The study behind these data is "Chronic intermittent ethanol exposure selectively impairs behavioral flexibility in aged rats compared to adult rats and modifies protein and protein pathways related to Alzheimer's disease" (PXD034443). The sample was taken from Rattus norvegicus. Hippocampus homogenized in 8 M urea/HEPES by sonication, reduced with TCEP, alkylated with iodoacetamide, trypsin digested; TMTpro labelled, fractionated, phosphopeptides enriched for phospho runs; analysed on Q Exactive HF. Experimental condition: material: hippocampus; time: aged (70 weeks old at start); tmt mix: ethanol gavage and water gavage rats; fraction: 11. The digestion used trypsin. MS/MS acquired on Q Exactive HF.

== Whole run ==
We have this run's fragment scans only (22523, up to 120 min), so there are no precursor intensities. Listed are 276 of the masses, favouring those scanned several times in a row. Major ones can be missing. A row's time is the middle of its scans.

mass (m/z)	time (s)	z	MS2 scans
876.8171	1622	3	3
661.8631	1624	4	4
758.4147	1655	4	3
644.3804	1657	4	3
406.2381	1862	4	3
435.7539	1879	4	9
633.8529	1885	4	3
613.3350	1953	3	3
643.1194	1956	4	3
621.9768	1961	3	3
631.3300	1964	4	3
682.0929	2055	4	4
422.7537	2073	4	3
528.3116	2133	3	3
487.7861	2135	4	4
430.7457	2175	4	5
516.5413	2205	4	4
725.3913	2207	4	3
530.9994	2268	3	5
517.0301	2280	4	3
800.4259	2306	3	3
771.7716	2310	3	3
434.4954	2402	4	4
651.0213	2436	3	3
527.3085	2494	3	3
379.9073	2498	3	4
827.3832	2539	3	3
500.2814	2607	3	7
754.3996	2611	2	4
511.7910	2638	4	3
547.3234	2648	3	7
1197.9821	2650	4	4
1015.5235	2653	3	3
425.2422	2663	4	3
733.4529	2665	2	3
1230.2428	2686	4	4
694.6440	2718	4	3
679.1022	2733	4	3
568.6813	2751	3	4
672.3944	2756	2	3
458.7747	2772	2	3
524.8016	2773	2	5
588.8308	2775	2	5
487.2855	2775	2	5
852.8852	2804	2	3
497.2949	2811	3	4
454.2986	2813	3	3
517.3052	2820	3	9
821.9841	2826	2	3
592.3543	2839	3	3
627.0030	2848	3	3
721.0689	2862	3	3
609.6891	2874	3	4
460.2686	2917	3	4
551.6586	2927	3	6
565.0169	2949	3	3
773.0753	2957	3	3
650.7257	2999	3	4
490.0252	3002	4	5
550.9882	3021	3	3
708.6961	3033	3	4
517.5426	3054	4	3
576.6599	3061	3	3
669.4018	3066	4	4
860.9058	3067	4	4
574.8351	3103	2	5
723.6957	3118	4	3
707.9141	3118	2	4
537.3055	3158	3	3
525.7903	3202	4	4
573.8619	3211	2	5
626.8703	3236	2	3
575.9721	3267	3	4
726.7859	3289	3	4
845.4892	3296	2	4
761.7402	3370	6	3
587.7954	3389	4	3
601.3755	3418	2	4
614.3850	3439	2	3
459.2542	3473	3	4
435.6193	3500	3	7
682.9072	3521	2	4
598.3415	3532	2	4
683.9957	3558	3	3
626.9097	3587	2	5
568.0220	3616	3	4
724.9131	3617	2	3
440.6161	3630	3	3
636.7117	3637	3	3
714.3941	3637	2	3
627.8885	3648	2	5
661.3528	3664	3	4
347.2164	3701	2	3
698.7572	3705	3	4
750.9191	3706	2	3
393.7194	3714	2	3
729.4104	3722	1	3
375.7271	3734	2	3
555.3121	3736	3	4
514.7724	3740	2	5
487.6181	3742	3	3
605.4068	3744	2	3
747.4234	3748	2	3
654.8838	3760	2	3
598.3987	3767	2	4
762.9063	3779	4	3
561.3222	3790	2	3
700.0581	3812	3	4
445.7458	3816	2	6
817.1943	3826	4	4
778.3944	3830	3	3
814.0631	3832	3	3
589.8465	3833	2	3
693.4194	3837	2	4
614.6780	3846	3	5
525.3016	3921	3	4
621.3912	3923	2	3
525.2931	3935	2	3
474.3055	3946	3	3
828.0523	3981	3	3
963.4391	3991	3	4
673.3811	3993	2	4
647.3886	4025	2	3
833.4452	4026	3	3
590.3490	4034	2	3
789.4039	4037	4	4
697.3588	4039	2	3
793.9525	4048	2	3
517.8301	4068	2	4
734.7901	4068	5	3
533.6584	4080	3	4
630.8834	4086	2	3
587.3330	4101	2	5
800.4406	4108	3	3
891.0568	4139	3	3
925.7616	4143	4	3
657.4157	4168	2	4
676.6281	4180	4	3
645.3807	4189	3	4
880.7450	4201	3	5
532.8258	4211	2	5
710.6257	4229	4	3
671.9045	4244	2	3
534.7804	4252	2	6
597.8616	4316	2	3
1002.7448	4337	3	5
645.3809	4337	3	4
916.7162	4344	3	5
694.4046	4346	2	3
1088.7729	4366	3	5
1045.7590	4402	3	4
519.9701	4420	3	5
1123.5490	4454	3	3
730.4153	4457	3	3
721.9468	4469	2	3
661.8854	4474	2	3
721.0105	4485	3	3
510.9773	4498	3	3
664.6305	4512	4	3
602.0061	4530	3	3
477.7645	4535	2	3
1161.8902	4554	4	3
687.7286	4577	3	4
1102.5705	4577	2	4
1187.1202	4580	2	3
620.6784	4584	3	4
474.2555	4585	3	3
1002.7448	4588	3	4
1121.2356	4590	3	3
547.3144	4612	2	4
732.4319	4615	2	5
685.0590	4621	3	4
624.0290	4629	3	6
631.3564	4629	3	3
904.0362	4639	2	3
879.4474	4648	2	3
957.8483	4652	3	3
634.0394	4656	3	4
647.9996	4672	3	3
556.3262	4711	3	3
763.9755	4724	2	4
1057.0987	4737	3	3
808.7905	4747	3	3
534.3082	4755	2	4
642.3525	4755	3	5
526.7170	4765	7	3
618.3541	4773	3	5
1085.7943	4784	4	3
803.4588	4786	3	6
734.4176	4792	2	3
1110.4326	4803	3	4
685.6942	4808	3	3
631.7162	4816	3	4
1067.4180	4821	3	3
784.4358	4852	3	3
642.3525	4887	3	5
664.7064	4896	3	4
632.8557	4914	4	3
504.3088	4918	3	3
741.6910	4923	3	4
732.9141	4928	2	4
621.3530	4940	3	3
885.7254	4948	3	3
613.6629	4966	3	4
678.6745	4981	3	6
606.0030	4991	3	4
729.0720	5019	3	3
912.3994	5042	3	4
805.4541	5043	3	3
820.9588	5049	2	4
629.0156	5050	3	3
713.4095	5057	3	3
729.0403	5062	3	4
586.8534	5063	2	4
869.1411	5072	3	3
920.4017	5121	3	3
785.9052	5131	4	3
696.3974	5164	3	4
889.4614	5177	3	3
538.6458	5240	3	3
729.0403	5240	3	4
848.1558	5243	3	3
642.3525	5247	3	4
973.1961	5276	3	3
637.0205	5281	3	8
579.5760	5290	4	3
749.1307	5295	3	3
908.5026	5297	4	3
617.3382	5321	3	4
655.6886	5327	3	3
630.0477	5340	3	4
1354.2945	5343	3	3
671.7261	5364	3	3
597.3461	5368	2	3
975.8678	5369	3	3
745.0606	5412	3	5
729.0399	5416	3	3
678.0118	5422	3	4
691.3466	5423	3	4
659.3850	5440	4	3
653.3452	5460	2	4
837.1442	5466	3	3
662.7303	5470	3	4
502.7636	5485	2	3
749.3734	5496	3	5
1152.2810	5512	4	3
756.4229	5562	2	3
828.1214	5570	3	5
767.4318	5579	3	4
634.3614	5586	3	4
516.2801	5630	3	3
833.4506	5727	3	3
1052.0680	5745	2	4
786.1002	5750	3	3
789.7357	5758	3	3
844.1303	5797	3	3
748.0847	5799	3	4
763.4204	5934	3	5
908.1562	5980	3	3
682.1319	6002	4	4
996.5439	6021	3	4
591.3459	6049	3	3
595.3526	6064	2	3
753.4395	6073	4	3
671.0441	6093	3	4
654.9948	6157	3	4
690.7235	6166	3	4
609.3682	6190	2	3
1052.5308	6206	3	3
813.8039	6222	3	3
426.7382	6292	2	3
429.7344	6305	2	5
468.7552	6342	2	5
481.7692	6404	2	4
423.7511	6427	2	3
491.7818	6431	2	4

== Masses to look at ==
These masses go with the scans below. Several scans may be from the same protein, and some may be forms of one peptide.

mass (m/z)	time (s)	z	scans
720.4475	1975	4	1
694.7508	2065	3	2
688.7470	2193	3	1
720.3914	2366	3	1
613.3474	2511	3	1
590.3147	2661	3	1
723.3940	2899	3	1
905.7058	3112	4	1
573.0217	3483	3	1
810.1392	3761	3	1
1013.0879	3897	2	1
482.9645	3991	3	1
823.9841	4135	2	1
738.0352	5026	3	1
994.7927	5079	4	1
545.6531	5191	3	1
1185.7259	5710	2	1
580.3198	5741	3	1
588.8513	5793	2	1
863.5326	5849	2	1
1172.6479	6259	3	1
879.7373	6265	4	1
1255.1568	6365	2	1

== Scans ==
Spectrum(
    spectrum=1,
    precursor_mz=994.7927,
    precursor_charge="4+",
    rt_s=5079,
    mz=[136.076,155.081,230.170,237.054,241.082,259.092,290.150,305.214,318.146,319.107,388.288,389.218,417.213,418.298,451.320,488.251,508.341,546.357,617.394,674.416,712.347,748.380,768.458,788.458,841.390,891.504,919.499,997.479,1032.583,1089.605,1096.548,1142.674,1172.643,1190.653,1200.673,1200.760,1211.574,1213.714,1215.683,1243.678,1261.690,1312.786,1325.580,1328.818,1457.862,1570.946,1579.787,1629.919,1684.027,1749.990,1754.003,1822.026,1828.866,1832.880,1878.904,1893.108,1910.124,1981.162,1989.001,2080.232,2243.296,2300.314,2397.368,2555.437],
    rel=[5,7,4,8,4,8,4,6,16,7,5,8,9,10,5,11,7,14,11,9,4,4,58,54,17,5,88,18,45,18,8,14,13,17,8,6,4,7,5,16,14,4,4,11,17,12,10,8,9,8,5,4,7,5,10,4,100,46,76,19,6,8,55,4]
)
Candidate peptides:
* (+304.21)-IQAGNMLGTAC(+57.02)GTPGYVAPELLEQK(+304.21)PYGK(+304.21) (0.99)
Marked peaks:
451.320 y(1)
508.341 y(2)
768.458 y(4)
1200.760 y(5)
1328.818 y(6)
1457.862 y(7)
1570.946 y(8)
1684.027 y(9)
1910.124 y(11)
1981.162 y(12)
2080.232 y(13)
2243.296 y(14)
2300.314 y(15)
2397.368 y(16)
2555.437 y(18)
418.298 b(1)
546.357 b(2)
617.394 b(3)
674.416 b(4)
788.458 b(5)
919.499 b(6)
1032.583 b(7)
1089.605 b(8)
1190.653 b(9)
1261.690 b(10)
1579.787 b(13)
1893.108 y(11)-NH3
1172.643 b(9)-H2O
1243.678 b(10)-H2O
1878.904 b(16)-H2O
891.504 a(6)
155.081 PG internal
318.146 PGY internal
319.107 C(+57.02)GT internal
417.213 PGYV internal
488.251 PGYVA internal
136.076 imm. Y
305.214 whole tag

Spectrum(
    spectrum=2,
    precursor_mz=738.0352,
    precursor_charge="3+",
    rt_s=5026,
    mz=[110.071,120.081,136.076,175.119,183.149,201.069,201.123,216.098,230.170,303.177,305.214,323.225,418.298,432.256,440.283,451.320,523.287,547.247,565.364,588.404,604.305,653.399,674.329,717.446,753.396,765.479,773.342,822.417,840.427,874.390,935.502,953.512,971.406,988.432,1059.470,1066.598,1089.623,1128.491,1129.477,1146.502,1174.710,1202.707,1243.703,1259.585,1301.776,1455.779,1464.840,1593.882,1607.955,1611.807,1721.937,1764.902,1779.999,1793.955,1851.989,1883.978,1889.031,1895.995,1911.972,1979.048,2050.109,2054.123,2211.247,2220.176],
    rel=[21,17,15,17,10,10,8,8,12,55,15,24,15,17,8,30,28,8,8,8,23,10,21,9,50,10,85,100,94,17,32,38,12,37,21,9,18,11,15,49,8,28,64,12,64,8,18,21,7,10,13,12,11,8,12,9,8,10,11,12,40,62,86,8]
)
Candidate peptides:
* (+304.21)-SMVMSLLSANTPEEDQR (0.99)
Marked peaks:
175.119 y(1)
303.177 y(2)
547.247 y(4)
773.342 y(6)
874.390 y(7)
988.432 y(8)
1059.470 y(9)
1146.502 y(10)
1259.585 y(11)
523.287 b(2)
753.396 b(4)
840.427 b(5)
953.512 b(6)
1066.598 b(7)
971.406 y(8)-NH3
1128.491 y(10)-H2O
1129.477 y(10)-NH3
822.417 b(5)-H2O
935.502 b(6)-H2O
201.123 SL internal
216.098 NT internal
305.214 whole tag

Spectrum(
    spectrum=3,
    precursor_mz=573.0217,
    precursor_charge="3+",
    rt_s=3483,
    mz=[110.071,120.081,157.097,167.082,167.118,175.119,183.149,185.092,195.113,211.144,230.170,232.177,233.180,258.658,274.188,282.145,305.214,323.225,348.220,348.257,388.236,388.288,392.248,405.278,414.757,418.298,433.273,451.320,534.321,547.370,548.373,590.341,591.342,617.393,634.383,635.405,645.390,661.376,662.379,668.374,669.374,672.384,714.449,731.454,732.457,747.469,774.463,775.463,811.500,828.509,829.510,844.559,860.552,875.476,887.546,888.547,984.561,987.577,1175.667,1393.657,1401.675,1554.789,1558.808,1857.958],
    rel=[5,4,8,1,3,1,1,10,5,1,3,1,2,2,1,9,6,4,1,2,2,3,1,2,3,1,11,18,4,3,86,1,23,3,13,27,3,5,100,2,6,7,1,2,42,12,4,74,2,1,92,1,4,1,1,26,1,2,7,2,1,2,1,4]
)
Candidate peptides:
* (+304.21)-QTGAILPPSPK(+304.21) (0.99)
Marked peaks:
451.320 y(1)
548.373 y(2)
635.405 y(3)
732.457 y(4)
829.510 y(5)
433.273 b(1)
534.321 b(2)
591.342 b(3)
662.379 b(4)
775.463 b(5)
888.547 b(6)
617.393 y(3)-H2O
714.449 y(4)-H2O
811.500 y(5)-H2O
634.383 y(10)-NH3(2+)
405.278 a(1)
747.469 a(5)
860.552 a(6)
157.097 PS-CO internal
167.082 PS-H2O internal
167.118 PP-CO internal
183.149 LP-CO internal
185.092 PS internal
195.113 PP internal
211.144 LP internal
282.145 PPS internal
305.214 whole tag

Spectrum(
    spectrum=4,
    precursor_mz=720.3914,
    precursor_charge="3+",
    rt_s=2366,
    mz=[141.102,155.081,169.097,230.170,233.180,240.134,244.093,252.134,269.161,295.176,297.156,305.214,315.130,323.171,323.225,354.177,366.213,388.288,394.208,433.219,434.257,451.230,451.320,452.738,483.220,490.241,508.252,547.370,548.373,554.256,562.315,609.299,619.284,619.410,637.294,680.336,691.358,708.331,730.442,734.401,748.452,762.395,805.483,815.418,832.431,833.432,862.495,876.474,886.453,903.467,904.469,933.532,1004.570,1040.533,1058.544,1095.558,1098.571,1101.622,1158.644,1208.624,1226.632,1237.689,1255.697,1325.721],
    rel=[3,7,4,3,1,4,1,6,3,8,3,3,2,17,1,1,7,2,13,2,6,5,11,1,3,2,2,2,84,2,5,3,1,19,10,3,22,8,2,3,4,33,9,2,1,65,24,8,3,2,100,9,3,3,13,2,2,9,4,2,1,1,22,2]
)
Candidate peptides:
* (+304.21)-EQEAAAPGPAAGGEAPK(+304.21) (0.99)
Marked peaks:
451.320 y(1)
548.373 y(2)
619.410 y(3)
748.452 y(4)
862.495 y(6)
933.532 y(7)
1004.570 y(8)
1101.622 y(9)
1158.644 y(10)
1255.697 y(11)
434.257 b(1)
562.315 b(2)
691.358 b(3)
762.395 b(4)
833.432 b(5)
904.469 b(6)
1058.544 b(8)
1226.632 b(10)
730.442 y(4)-H2O
366.213 y(4)-NH3(2+)
1237.689 y(11)-H2O
815.418 b(5)-H2O
886.453 b(6)-H2O
1040.533 b(8)-H2O
1208.624 b(10)-H2O
734.401 a(4)
876.474 a(6)
141.102 AP-CO internal
155.081 PG internal
169.097 AP internal
240.134 AAP internal
244.093 GGE internal
252.134 PGP internal
297.156 AAPG internal
315.130 AGGE internal
323.171 APGP internal
354.177 PAAGG internal
394.208 PGPAA internal
451.230 PGPAAG internal
483.220 PAAGGE internal
305.214 whole tag

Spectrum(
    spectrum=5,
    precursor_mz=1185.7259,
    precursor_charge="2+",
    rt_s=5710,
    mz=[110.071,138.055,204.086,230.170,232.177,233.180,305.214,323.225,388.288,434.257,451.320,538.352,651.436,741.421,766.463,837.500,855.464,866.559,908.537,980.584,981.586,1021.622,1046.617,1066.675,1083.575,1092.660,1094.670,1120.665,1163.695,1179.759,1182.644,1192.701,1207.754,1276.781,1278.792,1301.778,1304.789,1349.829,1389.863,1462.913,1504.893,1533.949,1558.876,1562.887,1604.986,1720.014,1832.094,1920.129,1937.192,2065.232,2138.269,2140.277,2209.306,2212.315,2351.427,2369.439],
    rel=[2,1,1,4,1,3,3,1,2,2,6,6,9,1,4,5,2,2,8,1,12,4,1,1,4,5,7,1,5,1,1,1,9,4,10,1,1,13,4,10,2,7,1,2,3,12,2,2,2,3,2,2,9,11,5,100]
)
Candidate peptides:
* (+304.21)-EK(+304.21)DILAAIAADLSK(+304.21) (0.99)
Marked peaks:
451.320 y(1)
538.352 y(2)
651.436 y(3)
766.463 y(4)
837.500 y(5)
908.537 y(6)
1021.622 y(7)
1092.660 y(8)
1163.695 y(9)
1276.781 y(10)
1389.863 y(11)
1504.893 y(12)
1937.192 y(13)
434.257 b(1)
866.559 b(2)
981.586 b(3)
1094.670 b(4)
1207.754 b(5)
1278.792 b(6)
1349.829 b(7)
1462.913 b(8)
1533.949 b(9)
1604.986 b(10)
1720.014 b(11)
1920.129 b(13)
1066.675 a(4)
1179.759 a(5)
305.214 whole tag

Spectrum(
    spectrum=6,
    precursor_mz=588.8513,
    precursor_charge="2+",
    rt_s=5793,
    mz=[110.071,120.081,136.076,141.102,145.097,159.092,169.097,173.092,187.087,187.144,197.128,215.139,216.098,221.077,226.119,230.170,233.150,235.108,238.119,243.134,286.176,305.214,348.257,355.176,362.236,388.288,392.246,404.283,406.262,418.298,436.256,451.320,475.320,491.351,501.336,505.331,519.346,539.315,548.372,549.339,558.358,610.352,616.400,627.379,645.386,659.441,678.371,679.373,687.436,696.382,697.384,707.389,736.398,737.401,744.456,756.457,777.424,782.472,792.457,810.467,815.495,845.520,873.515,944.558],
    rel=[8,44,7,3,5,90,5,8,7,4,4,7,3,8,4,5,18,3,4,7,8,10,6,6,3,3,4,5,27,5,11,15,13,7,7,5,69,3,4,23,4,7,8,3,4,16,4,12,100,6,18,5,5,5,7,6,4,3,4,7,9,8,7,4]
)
Candidate peptides:
* (+304.21)-TIPAWATL (0.98)
Marked peaks:
233.150 y(2)
406.262 b(1)
519.346 b(2)
616.400 b(3)
687.436 b(4)
873.515 b(5)
944.558 b(6)
215.139 y(2)-H2O
286.176 y(3)-H2O
501.336 b(2)-H2O
491.351 a(2)
659.441 a(4)
845.520 a(5)
141.102 PA-CO internal
145.097 AT-CO internal
169.097 PA internal
173.092 AT internal
355.176 PAW internal
159.092 imm. W
305.214 whole tag

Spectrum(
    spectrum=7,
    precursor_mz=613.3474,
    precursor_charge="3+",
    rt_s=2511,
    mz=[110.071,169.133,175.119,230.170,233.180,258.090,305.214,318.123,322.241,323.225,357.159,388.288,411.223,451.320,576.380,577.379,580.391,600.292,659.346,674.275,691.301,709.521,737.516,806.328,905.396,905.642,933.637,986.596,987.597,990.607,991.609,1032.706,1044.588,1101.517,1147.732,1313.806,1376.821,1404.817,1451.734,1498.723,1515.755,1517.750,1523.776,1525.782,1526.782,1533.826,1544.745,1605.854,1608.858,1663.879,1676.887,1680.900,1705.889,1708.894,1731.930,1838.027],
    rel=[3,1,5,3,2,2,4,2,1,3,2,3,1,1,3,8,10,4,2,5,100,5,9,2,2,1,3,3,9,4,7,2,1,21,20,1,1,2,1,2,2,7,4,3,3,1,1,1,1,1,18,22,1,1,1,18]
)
Candidate peptides:
* (+304.21)-K(+304.21)PVVDPC(+57.02)VC(+57.02)R (0.99)
Marked peaks:
175.119 y(1)
691.301 y(5)
806.328 y(6)
905.396 y(7)
1101.517 y(9)
737.516 b(1)
933.637 b(3)
1032.706 b(4)
1147.732 b(5)
1404.817 b(7)
318.123 y(2)-NH3
674.275 y(5)-NH3
709.521 a(1)
905.642 a(3)
1376.821 a(7)
1838.027 precursor
258.090 PC(+57.02) internal
357.159 PC(+57.02)V internal
411.223 PVVD internal
305.214 whole tag

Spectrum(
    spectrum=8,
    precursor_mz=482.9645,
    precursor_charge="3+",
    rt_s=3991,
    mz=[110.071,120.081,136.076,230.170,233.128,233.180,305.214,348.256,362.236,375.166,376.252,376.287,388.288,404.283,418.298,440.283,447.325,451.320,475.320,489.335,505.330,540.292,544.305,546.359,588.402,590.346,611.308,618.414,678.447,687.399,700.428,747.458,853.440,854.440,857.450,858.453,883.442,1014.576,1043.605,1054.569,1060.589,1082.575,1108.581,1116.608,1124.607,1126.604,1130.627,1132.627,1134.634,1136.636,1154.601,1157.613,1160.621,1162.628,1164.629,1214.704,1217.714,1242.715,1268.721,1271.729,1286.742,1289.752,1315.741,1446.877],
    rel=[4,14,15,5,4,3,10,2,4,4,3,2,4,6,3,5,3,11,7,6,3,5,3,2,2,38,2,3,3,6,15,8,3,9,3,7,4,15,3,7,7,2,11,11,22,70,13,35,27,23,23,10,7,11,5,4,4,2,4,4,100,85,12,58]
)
Candidate peptides:
* (+304.21)-VTLELGGK(+304.21) and a sodium ion in place of a proton (+21.982 Da), position not fixed by the fragments (0.40)
Marked peaks:
451.320 y(1)
678.447 y(4)
1043.605 y(7)
404.283 b(1)
505.330 b(2)
618.414 b(3)
376.287 a(1)
1446.877 precursor
305.214 whole tag

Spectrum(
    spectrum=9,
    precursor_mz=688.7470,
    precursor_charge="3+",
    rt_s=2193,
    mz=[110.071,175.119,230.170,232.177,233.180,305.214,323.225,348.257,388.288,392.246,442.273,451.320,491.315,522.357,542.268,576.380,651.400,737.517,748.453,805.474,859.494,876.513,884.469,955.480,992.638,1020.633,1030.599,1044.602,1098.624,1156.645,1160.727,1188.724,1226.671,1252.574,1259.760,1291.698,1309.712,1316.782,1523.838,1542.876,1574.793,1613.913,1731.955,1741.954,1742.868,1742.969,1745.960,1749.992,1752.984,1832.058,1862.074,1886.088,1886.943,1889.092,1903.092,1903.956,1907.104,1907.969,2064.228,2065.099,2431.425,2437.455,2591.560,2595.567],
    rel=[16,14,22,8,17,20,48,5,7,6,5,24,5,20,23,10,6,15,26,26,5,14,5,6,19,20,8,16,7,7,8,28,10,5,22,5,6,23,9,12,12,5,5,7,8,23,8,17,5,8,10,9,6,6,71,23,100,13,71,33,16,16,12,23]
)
Candidate peptides:
* (+304.21)-K(+304.21)TE(-18.01)APAAGPEAK(+304.21) (0.55)
* (+304.21)-K(+304.21)T(-18.01)EAPAAGPEAK(+304.21) (0.35)
Marked peaks for the leading candidate:
451.320 y(1)
522.357 y(2)
651.400 y(3)
748.453 y(4)
805.474 y(5)
876.513 y(6)
1044.602 y(8)
1226.671 y(10)
737.517 b(1)
1020.633 b(4)
1188.724 b(6)
1259.760 b(7)
1316.782 b(8)
1542.876 b(10)
1613.913 b(11)
1309.712 y(11)-H2O
992.638 a(4)
1160.727 a(6)
2064.228 precursor
305.214 whole tag

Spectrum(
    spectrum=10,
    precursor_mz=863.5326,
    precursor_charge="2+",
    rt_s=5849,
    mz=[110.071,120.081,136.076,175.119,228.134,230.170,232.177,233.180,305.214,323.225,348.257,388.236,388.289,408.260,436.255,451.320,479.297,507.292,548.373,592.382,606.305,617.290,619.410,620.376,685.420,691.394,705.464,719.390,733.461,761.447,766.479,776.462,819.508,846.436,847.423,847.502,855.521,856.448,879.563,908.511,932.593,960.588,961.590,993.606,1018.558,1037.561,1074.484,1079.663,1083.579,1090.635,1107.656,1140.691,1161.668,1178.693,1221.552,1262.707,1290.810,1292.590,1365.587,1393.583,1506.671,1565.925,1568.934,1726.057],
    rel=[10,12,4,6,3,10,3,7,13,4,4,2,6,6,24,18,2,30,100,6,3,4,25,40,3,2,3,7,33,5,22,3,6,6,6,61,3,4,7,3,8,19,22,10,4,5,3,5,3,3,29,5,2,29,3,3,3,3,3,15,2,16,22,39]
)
Candidate peptides:
* (+304.21)-MALLNIFAPK(+304.21) (0.99)
Marked peaks:
451.320 y(1)
548.373 y(2)
619.410 y(3)
766.479 y(4)
879.563 y(5)
993.606 y(6)
1290.810 y(9)
436.255 b(1)
507.292 b(2)
620.376 b(3)
733.461 b(4)
847.502 b(5)
960.588 b(6)
1107.656 b(7)
1178.693 b(8)
1090.635 b(7)-NH3
1161.668 b(8)-NH3
408.260 a(1)
479.297 a(2)
592.382 a(3)
705.464 a(4)
819.508 a(5)
932.593 a(6)
1079.663 a(7)
1726.057 precursor
228.134 LN internal
120.081 imm. F
305.214 whole tag
961.590 b(6)+i

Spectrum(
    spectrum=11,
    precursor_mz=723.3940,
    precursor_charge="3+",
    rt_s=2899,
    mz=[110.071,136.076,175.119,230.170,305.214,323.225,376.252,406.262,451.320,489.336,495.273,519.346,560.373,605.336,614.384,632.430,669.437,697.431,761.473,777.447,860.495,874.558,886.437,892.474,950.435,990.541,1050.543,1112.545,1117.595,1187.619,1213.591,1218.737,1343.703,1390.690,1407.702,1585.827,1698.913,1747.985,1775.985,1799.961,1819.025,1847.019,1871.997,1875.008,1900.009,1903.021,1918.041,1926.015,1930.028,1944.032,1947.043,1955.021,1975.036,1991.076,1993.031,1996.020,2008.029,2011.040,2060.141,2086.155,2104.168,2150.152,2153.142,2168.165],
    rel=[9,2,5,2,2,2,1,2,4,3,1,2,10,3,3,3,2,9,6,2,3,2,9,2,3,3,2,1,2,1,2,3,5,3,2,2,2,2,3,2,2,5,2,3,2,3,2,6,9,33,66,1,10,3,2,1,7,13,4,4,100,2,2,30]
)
Candidate peptides:
* (+304.21)-TILEITSRPQASSSAM(+15.99)R (0.90)
Marked peaks:
175.119 y(1)
950.435 y(9)
1407.702 y(13)
406.262 b(1)
519.346 b(2)
632.430 b(3)
761.473 b(4)
874.558 b(5)
1218.737 b(8)
1775.985 b(14)
1847.019 b(15)
886.437 y(9)-CH4SO
1343.703 y(13)-CH4SO
1585.827 y(15)-CH4SO
1698.913 y(16)-CH4SO
1747.985 a(14)
1819.025 a(15)
2168.165 precursor
305.214 whole tag

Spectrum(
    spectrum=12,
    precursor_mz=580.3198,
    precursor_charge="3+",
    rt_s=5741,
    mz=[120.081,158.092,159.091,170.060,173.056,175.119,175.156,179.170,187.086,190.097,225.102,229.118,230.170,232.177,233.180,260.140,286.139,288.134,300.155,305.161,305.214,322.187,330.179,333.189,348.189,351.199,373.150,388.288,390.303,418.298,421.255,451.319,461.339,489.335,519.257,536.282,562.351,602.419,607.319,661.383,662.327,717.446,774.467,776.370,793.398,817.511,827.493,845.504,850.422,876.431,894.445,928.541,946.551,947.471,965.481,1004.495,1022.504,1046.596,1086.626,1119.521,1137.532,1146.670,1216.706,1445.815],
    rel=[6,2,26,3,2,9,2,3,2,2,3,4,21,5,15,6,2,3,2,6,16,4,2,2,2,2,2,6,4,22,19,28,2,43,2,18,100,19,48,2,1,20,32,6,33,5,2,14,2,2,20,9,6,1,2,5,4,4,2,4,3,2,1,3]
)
Candidate peptides:
* (+304.21)-LALDGATWADVFR (0.99)
Marked peaks:
175.119 y(1)
322.187 y(2)
421.255 y(3)
536.282 y(4)
607.319 y(5)
793.398 y(6)
894.445 y(7)
965.481 y(8)
1022.504 y(9)
1137.532 y(10)
418.298 b(1)
489.335 b(2)
602.419 b(3)
717.446 b(4)
774.467 b(5)
845.504 b(6)
946.551 b(7)
158.092 y(1)-NH3
305.161 y(2)-NH3
519.257 y(4)-NH3
776.370 y(6)-NH3
876.431 y(7)-H2O
947.471 y(8)-H2O
1004.495 y(9)-H2O
1119.521 y(10)-H2O
827.493 b(6)-H2O
928.541 b(7)-H2O
390.303 a(1)
461.339 a(2)
817.511 a(6)
173.056 DG internal
229.118 LD internal
260.140 TW-CO internal
286.139 LDG internal
288.134 TW internal
300.155 ALD internal
373.150 WAD internal
120.081 imm. F
159.091 imm. W
305.214 whole tag

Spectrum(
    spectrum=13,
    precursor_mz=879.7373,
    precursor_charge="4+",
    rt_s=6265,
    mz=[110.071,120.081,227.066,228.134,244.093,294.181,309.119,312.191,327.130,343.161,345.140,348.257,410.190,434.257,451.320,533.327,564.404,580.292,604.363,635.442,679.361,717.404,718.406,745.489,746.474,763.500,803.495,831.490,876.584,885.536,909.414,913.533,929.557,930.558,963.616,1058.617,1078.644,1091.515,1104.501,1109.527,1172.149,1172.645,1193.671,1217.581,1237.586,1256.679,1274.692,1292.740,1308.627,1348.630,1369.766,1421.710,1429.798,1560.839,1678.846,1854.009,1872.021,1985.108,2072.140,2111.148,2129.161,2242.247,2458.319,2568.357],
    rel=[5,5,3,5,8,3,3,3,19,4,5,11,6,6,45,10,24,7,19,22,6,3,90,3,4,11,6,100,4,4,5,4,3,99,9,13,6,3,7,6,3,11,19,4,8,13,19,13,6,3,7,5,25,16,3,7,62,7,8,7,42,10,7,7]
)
Candidate peptides:
* (+304.21)-EVANLVQDTLGSLPTIMHVDDSLQAIK(+304.21) (0.99)
Marked peaks:
451.320 y(1)
564.404 y(2)
635.442 y(3)
763.500 y(4)
876.584 y(5)
963.616 y(6)
1078.644 y(7)
1193.671 y(8)
1292.740 y(9)
1429.798 y(10)
1560.839 y(11)
1872.021 y(14)
1985.108 y(15)
2072.140 y(16)
2129.161 y(17)
2242.247 y(18)
1172.149 y(19)(2+)
2458.319 y(20)
434.257 b(1)
533.327 b(2)
604.363 b(3)
718.406 b(4)
831.490 b(5)
930.558 b(6)
1058.617 b(7)
1274.692 b(9)
745.489 y(4)-H2O
746.474 y(4)-NH3
1854.009 y(14)-H2O
2111.148 y(17)-H2O
2568.357 y(21)-H2O
913.533 b(6)-NH3
1256.679 b(9)-H2O
1369.766 b(10)-H2O
803.495 a(5)
1172.645 precursor(3+)
228.134 NL internal
244.093 QD internal
294.181 LPT-H2O internal
312.191 LPT internal
327.130 QDT-H2O internal
343.161 VQD internal
345.140 QDT internal
580.292 PTIMH internal
679.361 PTIMHV internal
110.071 imm. H

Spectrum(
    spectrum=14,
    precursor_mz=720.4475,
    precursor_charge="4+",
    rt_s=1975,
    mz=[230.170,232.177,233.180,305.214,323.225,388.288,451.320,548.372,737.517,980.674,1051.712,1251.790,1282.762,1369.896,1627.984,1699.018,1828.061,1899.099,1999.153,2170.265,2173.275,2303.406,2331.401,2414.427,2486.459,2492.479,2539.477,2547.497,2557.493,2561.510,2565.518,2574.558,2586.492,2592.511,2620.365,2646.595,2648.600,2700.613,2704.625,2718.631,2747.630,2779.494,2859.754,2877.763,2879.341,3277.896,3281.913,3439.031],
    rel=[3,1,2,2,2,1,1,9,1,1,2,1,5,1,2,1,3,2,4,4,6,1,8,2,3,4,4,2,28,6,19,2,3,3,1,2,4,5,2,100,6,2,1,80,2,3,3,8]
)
Candidate peptides:
* (+304.21)-K(+304.21)K(+304.21)AEEEAEAK(+304.21)PK(+304.21) (0.90)
Marked peaks:
451.320 y(1)
548.372 y(2)
980.674 y(3)
1051.712 y(4)
1251.790 y(6)
737.517 b(1)
1369.896 b(4)
1627.984 b(6)
1699.018 b(7)
1828.061 b(8)
1899.099 b(9)
2331.401 b(10)
2303.406 a(10)
305.214 whole tag

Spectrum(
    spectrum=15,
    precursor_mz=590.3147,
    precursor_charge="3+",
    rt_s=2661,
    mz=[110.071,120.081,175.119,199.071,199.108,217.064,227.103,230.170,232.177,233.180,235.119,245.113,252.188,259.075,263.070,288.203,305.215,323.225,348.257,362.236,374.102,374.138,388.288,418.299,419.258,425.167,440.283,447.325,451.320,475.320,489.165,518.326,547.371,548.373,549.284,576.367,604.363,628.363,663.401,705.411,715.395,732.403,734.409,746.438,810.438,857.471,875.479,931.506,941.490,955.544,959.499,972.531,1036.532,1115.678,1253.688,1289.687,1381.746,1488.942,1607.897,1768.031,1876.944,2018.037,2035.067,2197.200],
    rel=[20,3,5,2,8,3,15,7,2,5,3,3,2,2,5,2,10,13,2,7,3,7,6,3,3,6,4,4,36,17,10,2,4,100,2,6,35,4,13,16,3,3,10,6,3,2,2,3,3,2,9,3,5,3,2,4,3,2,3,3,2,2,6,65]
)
Candidate peptides:
* (+304.21)-GLEEPEM(+15.99)DPK(+304.21) (0.99)
Marked peaks:
451.320 y(1)
548.373 y(2)
663.401 y(3)
810.438 y(4)
1036.532 y(6)
362.236 b(1)
475.320 b(2)
604.363 b(3)
959.499 b(6)
746.438 y(4)-CH4SO
875.479 y(5)-CH4SO
972.531 y(6)-CH4SO
715.395 b(4)-H2O
941.490 b(6)-H2O
447.325 a(2)
576.367 a(3)
931.506 a(6)
199.108 EP-CO internal
227.103 EP internal
263.070 M(+15.99)D internal
374.138 PEM(+15.99) internal
489.165 PEM(+15.99)D internal
305.215 whole tag

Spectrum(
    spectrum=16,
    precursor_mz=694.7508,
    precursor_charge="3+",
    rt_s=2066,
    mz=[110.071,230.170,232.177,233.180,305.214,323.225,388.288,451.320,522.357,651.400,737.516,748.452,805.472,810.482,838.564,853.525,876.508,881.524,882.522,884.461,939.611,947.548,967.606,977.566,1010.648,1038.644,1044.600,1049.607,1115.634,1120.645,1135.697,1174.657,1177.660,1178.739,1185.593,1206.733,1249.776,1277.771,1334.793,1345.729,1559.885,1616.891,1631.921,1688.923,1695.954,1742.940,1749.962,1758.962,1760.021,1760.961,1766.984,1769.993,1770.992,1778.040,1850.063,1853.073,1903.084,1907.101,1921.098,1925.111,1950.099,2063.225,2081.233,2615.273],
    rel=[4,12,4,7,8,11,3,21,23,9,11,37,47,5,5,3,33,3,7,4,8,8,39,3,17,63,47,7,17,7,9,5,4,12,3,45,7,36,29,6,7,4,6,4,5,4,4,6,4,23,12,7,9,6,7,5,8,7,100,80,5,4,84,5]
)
Candidate peptides:
* (+304.21)-K(+304.21)TEAPAAGPEAK(+304.21) (0.99)
Marked peaks:
451.320 y(1)
522.357 y(2)
651.400 y(3)
748.452 y(4)
805.472 y(5)
876.508 y(6)
947.548 y(7)
1044.600 y(8)
1115.634 y(9)
1345.729 y(11)
737.516 b(1)
838.564 b(2)
967.606 b(3)
1038.644 b(4)
1135.697 b(5)
1206.733 b(6)
1277.771 b(7)
1334.793 b(8)
1631.921 b(11)
939.611 a(3)
1010.648 a(4)
1178.739 a(6)
1249.776 a(7)
305.214 whole tag

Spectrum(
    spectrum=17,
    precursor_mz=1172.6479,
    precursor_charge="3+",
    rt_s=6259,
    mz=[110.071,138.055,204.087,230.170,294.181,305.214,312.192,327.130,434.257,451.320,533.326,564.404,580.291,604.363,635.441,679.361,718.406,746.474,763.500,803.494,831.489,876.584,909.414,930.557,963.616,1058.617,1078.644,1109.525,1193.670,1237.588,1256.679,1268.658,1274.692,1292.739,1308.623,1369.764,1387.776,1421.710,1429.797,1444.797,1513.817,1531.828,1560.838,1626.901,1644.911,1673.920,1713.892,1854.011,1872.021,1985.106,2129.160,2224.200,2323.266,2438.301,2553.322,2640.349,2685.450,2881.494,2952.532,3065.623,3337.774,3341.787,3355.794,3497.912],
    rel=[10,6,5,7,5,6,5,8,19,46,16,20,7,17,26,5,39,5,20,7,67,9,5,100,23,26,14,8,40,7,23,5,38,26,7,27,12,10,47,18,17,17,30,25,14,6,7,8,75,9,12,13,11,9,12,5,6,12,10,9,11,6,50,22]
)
Same neutral mass as scan 13, in a different charge state and at about the same time. The peaks in common include that scan's y(7), y(8), y(9), y(10), y(11), y(14), y(15) and y(17).
Candidate peptides:
* (+304.21)-EVANLVQDTLGSLPTIMHVDDSLQAIK(+304.21) (0.99)
Marked peaks:
451.320 y(1)
564.404 y(2)
635.441 y(3)
763.500 y(4)
876.584 y(5)
963.616 y(6)
1078.644 y(7)
1193.670 y(8)
1292.739 y(9)
1429.797 y(10)
1560.838 y(11)
1673.920 y(12)
1872.021 y(14)
1985.106 y(15)
2129.160 y(17)
2685.450 y(22)
434.257 b(1)
533.326 b(2)
604.363 b(3)
718.406 b(4)
831.489 b(5)
930.557 b(6)
1058.617 b(7)
1274.692 b(9)
1387.776 b(10)
1444.797 b(11)
1531.828 b(12)
1644.911 b(13)
2224.200 b(18)
2323.266 b(19)
2438.301 b(20)
2553.322 b(21)
2640.349 b(22)
2881.494 b(24)
2952.532 b(25)
3065.623 b(26)
746.474 y(4)-NH3
1854.011 y(14)-H2O
1256.679 b(9)-H2O
1369.764 b(10)-H2O
1513.817 b(12)-H2O
1626.901 b(13)-H2O
1268.658 b(21)-NH3(2+)
803.494 a(5)
294.181 LPT-H2O internal
312.192 LPT internal
580.291 PTIMH internal
679.361 PTIMHV internal
110.071 imm. H
305.214 whole tag

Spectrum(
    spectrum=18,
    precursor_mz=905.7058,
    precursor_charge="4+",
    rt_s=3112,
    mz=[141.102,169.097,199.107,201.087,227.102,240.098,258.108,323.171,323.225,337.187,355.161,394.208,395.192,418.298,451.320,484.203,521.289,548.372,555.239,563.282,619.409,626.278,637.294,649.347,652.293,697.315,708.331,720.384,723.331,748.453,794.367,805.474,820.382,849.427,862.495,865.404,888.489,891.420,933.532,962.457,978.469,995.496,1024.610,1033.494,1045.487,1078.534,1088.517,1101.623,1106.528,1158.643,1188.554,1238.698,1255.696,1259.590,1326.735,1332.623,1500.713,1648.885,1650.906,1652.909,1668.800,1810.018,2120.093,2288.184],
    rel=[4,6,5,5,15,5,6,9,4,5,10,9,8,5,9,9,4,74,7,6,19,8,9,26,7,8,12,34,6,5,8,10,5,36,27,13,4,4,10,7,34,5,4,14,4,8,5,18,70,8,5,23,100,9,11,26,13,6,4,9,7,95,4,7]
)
Against scan 4, the neutral mass is about 1460.64 Da heavier. The peaks in common include that scan's y(2), y(3), y(4), y(6), y(7), y(9), y(10) and y(11).
Candidate peptides:
* (+304.21)-SEGAAEEQPEPAPAPEQEAAAPGPAAGGEAPK(+304.21) (0.99)
Marked peaks:
451.320 y(1)
548.372 y(2)
619.409 y(3)
748.453 y(4)
805.474 y(5)
862.495 y(6)
933.532 y(7)
1101.623 y(9)
1158.643 y(10)
1255.696 y(11)
1326.735 y(12)
2120.093 y(20)
2288.184 y(22)
521.289 b(2)
649.347 b(4)
720.384 b(5)
849.427 b(6)
978.469 b(7)
1106.528 b(8)
1332.623 b(10)
1500.713 b(12)
1668.800 b(14)
1088.517 b(8)-H2O
1078.534 a(8)
141.102 PA-CO internal
169.097 PA internal
199.107 PE-CO internal
201.087 AE internal
227.102 PE internal
240.098 EQ-H2O internal
258.108 EQ internal
323.171 APGP internal
337.187 PAPA internal
355.161 EQP internal
394.208 PGPAA internal
395.192 PEPA internal
484.203 EEQP internal
555.239 PEQEA internal
563.282 PEPAPA internal
626.278 PEQEAA internal
652.293 PAPEQE internal

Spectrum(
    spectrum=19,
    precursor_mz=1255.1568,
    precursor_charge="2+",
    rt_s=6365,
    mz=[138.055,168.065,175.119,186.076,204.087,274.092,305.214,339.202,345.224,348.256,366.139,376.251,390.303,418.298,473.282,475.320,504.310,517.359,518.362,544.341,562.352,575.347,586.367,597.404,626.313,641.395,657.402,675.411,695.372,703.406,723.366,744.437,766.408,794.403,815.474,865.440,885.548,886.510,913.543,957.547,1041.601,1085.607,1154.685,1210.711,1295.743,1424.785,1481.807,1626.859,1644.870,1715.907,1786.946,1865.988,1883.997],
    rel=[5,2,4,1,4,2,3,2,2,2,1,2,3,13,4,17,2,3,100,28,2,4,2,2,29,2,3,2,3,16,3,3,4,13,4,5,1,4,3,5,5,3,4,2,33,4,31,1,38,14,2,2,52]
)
Candidate peptides:
* (+304.21)-LGC(+47.98)PAAYGEPLQAAASALGAAVR (0.90)
Marked peaks:
175.119 y(1)
345.224 y(3)
473.282 y(5)
586.367 y(6)
657.402 y(7)
744.437 y(8)
815.474 y(9)
886.510 y(10)
957.547 y(11)
1085.607 y(12)
1295.743 y(14)
1424.785 y(15)
1481.807 y(16)
1644.870 y(17)
1715.907 y(18)
1786.946 y(19)
1883.997 y(20)
418.298 b(1)
475.320 b(2)
626.313 b(3)
723.366 b(4)
794.403 b(5)
865.440 b(6)
1626.859 y(17)-H2O
1865.988 y(20)-H2O
390.303 a(1)
695.372 a(4)
766.408 a(5)
339.202 PLQ internal
305.214 whole tag

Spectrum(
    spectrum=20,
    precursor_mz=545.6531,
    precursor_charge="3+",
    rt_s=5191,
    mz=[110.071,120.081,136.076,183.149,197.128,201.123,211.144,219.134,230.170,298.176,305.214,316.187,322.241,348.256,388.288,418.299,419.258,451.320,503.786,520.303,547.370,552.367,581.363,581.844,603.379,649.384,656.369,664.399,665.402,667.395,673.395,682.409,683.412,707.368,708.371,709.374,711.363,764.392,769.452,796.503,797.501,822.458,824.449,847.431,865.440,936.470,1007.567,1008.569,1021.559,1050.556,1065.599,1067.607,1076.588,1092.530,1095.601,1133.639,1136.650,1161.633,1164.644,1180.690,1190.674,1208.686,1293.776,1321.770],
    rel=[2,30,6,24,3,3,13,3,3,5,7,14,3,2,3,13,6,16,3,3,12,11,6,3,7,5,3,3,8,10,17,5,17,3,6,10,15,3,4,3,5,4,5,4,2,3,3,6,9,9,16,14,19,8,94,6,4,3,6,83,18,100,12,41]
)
Candidate peptides:
* (+304.21)-RPDLYGSLLPLS (0.90)
Marked peaks:
219.134 y(2)
316.187 y(3)
673.395 b(3)
503.786 b(6)(2+)
201.123 y(2)-H2O
298.176 y(3)-H2O
656.369 b(3)-NH3
769.452 b(4)-NH3
1076.588 b(7)-NH3
136.076 imm. Y
305.214 whole tag

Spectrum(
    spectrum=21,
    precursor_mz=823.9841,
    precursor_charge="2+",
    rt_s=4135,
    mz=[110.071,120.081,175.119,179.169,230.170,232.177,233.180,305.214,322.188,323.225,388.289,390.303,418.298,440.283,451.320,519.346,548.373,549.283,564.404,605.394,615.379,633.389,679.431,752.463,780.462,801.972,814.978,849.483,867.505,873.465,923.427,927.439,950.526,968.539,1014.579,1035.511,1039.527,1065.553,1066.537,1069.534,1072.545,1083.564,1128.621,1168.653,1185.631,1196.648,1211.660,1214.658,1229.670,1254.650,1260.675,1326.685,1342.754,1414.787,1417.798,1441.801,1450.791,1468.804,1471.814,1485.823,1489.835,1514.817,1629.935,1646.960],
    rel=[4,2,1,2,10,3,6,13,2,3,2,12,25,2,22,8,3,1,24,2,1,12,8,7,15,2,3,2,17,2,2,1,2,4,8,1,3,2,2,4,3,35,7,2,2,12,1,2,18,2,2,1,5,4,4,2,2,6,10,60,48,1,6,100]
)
Candidate peptides:
* (+304.21)-ITNFSTDIK(+304.21) (0.99)
Marked peaks:
451.320 y(1)
564.404 y(2)
679.431 y(3)
1014.579 y(6)
1128.621 y(7)
1229.670 y(8)
418.298 b(1)
519.346 b(2)
633.389 b(3)
780.462 b(4)
968.539 b(6)
1083.564 b(7)
1196.648 b(8)
1211.660 y(8)-H2O
615.379 b(3)-H2O
849.483 b(5)-H2O
950.526 b(6)-H2O
1065.553 b(7)-H2O
1066.537 b(7)-NH3
390.303 a(1)
605.394 a(3)
752.463 a(4)
1168.653 a(8)
814.978 precursor-H2O(2+)
1646.960 precursor
120.081 imm. F
305.214 whole tag

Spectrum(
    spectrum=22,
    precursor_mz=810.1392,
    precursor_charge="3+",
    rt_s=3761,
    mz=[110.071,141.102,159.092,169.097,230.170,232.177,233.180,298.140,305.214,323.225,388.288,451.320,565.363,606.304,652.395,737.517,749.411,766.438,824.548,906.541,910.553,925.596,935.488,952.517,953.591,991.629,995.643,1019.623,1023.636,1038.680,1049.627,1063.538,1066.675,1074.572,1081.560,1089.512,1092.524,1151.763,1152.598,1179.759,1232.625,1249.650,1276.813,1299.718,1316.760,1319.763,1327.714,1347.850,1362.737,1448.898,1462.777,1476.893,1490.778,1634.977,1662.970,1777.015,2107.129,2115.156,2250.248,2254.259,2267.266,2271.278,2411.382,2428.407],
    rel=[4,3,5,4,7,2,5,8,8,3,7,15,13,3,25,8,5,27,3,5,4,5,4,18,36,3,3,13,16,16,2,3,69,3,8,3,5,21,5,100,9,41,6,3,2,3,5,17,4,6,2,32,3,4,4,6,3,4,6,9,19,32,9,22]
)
Candidate peptides:
* (+304.21)-K(+304.21)SELLPAEWNSNK(+304.21) (0.99)
Marked peaks:
451.320 y(1)
565.363 y(2)
652.395 y(3)
766.438 y(4)
952.517 y(5)
1081.560 y(6)
1152.598 y(7)
1249.650 y(8)
1362.737 y(9)
737.517 b(1)
824.548 b(2)
953.591 b(3)
1066.675 b(4)
1179.759 b(5)
1276.813 b(6)
1347.850 b(7)
1476.893 b(8)
1662.970 b(9)
1777.015 b(10)
749.411 y(4)-NH3
935.488 y(5)-NH3
1232.625 y(8)-NH3
925.596 a(3)
1038.680 a(4)
1151.763 a(5)
1448.898 a(8)
1634.977 a(9)
2428.407 precursor
141.102 PA-CO internal
169.097 PA internal
298.140 PAE internal
159.092 imm. W
305.214 whole tag

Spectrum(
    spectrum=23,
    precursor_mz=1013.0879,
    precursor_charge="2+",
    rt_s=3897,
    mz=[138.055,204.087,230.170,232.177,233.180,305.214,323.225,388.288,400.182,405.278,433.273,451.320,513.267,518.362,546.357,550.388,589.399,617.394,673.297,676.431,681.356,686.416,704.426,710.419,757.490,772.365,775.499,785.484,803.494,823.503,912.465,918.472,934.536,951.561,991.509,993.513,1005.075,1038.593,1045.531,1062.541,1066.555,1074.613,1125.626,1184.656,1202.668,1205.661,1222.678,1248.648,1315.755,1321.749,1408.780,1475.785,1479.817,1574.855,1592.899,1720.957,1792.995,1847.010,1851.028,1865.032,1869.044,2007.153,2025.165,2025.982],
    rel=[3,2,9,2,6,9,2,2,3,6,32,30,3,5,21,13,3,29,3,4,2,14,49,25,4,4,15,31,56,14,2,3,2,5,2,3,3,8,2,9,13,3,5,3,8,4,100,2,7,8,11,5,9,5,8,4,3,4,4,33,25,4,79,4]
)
Candidate peptides:
* (+304.21)-QLASVPSSQLC(+57.02)VK(+304.21) (0.99)
Marked peaks:
451.320 y(1)
550.388 y(2)
710.419 y(3)
823.503 y(4)
951.561 y(5)
1038.593 y(6)
1125.626 y(7)
1222.678 y(8)
1321.749 y(9)
1408.780 y(10)
1479.817 y(11)
1592.899 y(12)
433.273 b(1)
546.357 b(2)
617.394 b(3)
704.426 b(4)
803.494 b(5)
1074.613 b(8)
1202.668 b(9)
1315.755 b(10)
1475.785 b(11)
1574.855 b(12)
934.536 y(5)-NH3
1205.661 y(8)-NH3
686.416 b(4)-H2O
785.484 b(5)-H2O
1184.656 b(9)-H2O
405.278 a(1)
518.362 a(2)
589.399 a(3)
676.431 a(4)
775.499 a(5)
2025.165 precursor
400.182 PSSQ internal
513.267 PSSQL internal
673.297 PSSQLC(+57.02) internal
305.214 whole tag

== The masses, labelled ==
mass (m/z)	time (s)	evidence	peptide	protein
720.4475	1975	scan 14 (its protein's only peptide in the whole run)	(+304.21)-K(+304.21)K(+304.21)AEEEAEAK(+304.21)PK(+304.21)	Ddx23 (rests on one peptide)
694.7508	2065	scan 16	(+304.21)-K(+304.21)TEAPAAGPEAK(+304.21)	Basp1
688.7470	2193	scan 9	(+304.21)-K(+304.21)TE(-18.01)APAAGPEAK(+304.21) (site uncertain)	Basp1
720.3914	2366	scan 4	(+304.21)-EQEAAAPGPAAGGEAPK(+304.21)	Basp1
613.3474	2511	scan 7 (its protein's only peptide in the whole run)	(+304.21)-K(+304.21)PVVDPC(+57.02)VC(+57.02)R	Nfx1 (rests on one peptide)
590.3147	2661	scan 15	(+304.21)-GLEEPEM(+15.99)DPK(+304.21)	Hnrnpul2
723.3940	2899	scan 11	(+304.21)-TILEITSRPQASSSAM(+15.99)R	Dock4
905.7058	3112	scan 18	(+304.21)-SEGAAEEQPEPAPAPEQEAAAPGPAAGGEAPK(+304.21)	Basp1
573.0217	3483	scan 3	(+304.21)-QTGAILPPSPK(+304.21)	Dbt
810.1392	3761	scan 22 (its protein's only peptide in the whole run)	(+304.21)-K(+304.21)SELLPAEWNSNK(+304.21)	Psmf1 (rests on one peptide)
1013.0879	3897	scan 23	(+304.21)-QLASVPSSQLC(+57.02)VK(+304.21)	Hectd4
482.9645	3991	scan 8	(+304.21)-VTLELGGK(+304.21) and a sodium ion in place of a proton (+21.982 Da), position not fixed by the fragments (only a guess)	Aldh3a2 (or a close relative), if the peptide is right
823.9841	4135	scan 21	(+304.21)-ITNFSTDIK(+304.21)	Lcp1
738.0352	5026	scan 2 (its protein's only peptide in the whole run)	(+304.21)-SMVMSLLSANTPEEDQR	Smg9 (rests on one peptide)
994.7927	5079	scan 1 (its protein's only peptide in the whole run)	(+304.21)-IQAGNMLGTAC(+57.02)GTPGYVAPELLEQK(+304.21)PYGK(+304.21)	Pnck (rests on one peptide)
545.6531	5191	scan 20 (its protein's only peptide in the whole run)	(+304.21)-RPDLYGSLLPLS	Nit1 (rests on one peptide)
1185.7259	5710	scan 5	(+304.21)-EK(+304.21)DILAAIAADLSK(+304.21)	Aldh3a2
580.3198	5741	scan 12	(+304.21)-LALDGATWADVFR	Plbd2
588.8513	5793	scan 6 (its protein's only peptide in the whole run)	(+304.21)-TIPAWATL	Hp1bp3 (rests on one peptide)
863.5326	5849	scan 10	(+304.21)-MALLNIFAPK(+304.21)	Hectd4
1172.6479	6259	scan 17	(+304.21)-EVANLVQDTLGSLPTIMHVDDSLQAIK(+304.21)	Dock4
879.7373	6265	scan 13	(+304.21)-EVANLVQDTLGSLPTIMHVDDSLQAIK(+304.21)	Dock4
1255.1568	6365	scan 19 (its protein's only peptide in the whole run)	(+304.21)-LGC(+47.98)PAAYGEPLQAAASALGAAVR	F8a1 (rests on one peptide)

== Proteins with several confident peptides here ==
- Scans 4, 9, 16 and 18: 3 peptides of Brain acid soluble protein 1 (Basp1, Q05175). These scans cover residues 91-122 and 146-157 of its 220 residues.
- Scans 10 and 23: 2 peptides of HECT domain E3 ubiquitin protein ligase 4 (Hectd4, A0A8I5ZZM0). These scans cover residues 2961-2970 and 4123-4135 of its 4506 residues.
- Scans 11, 13 and 17: 2 peptides of Dedicator of cytokinesis protein 4 (Dock4, A0A8I5ZNR8). These scans cover residues 782-808 and 889-905 of its 1978 residues.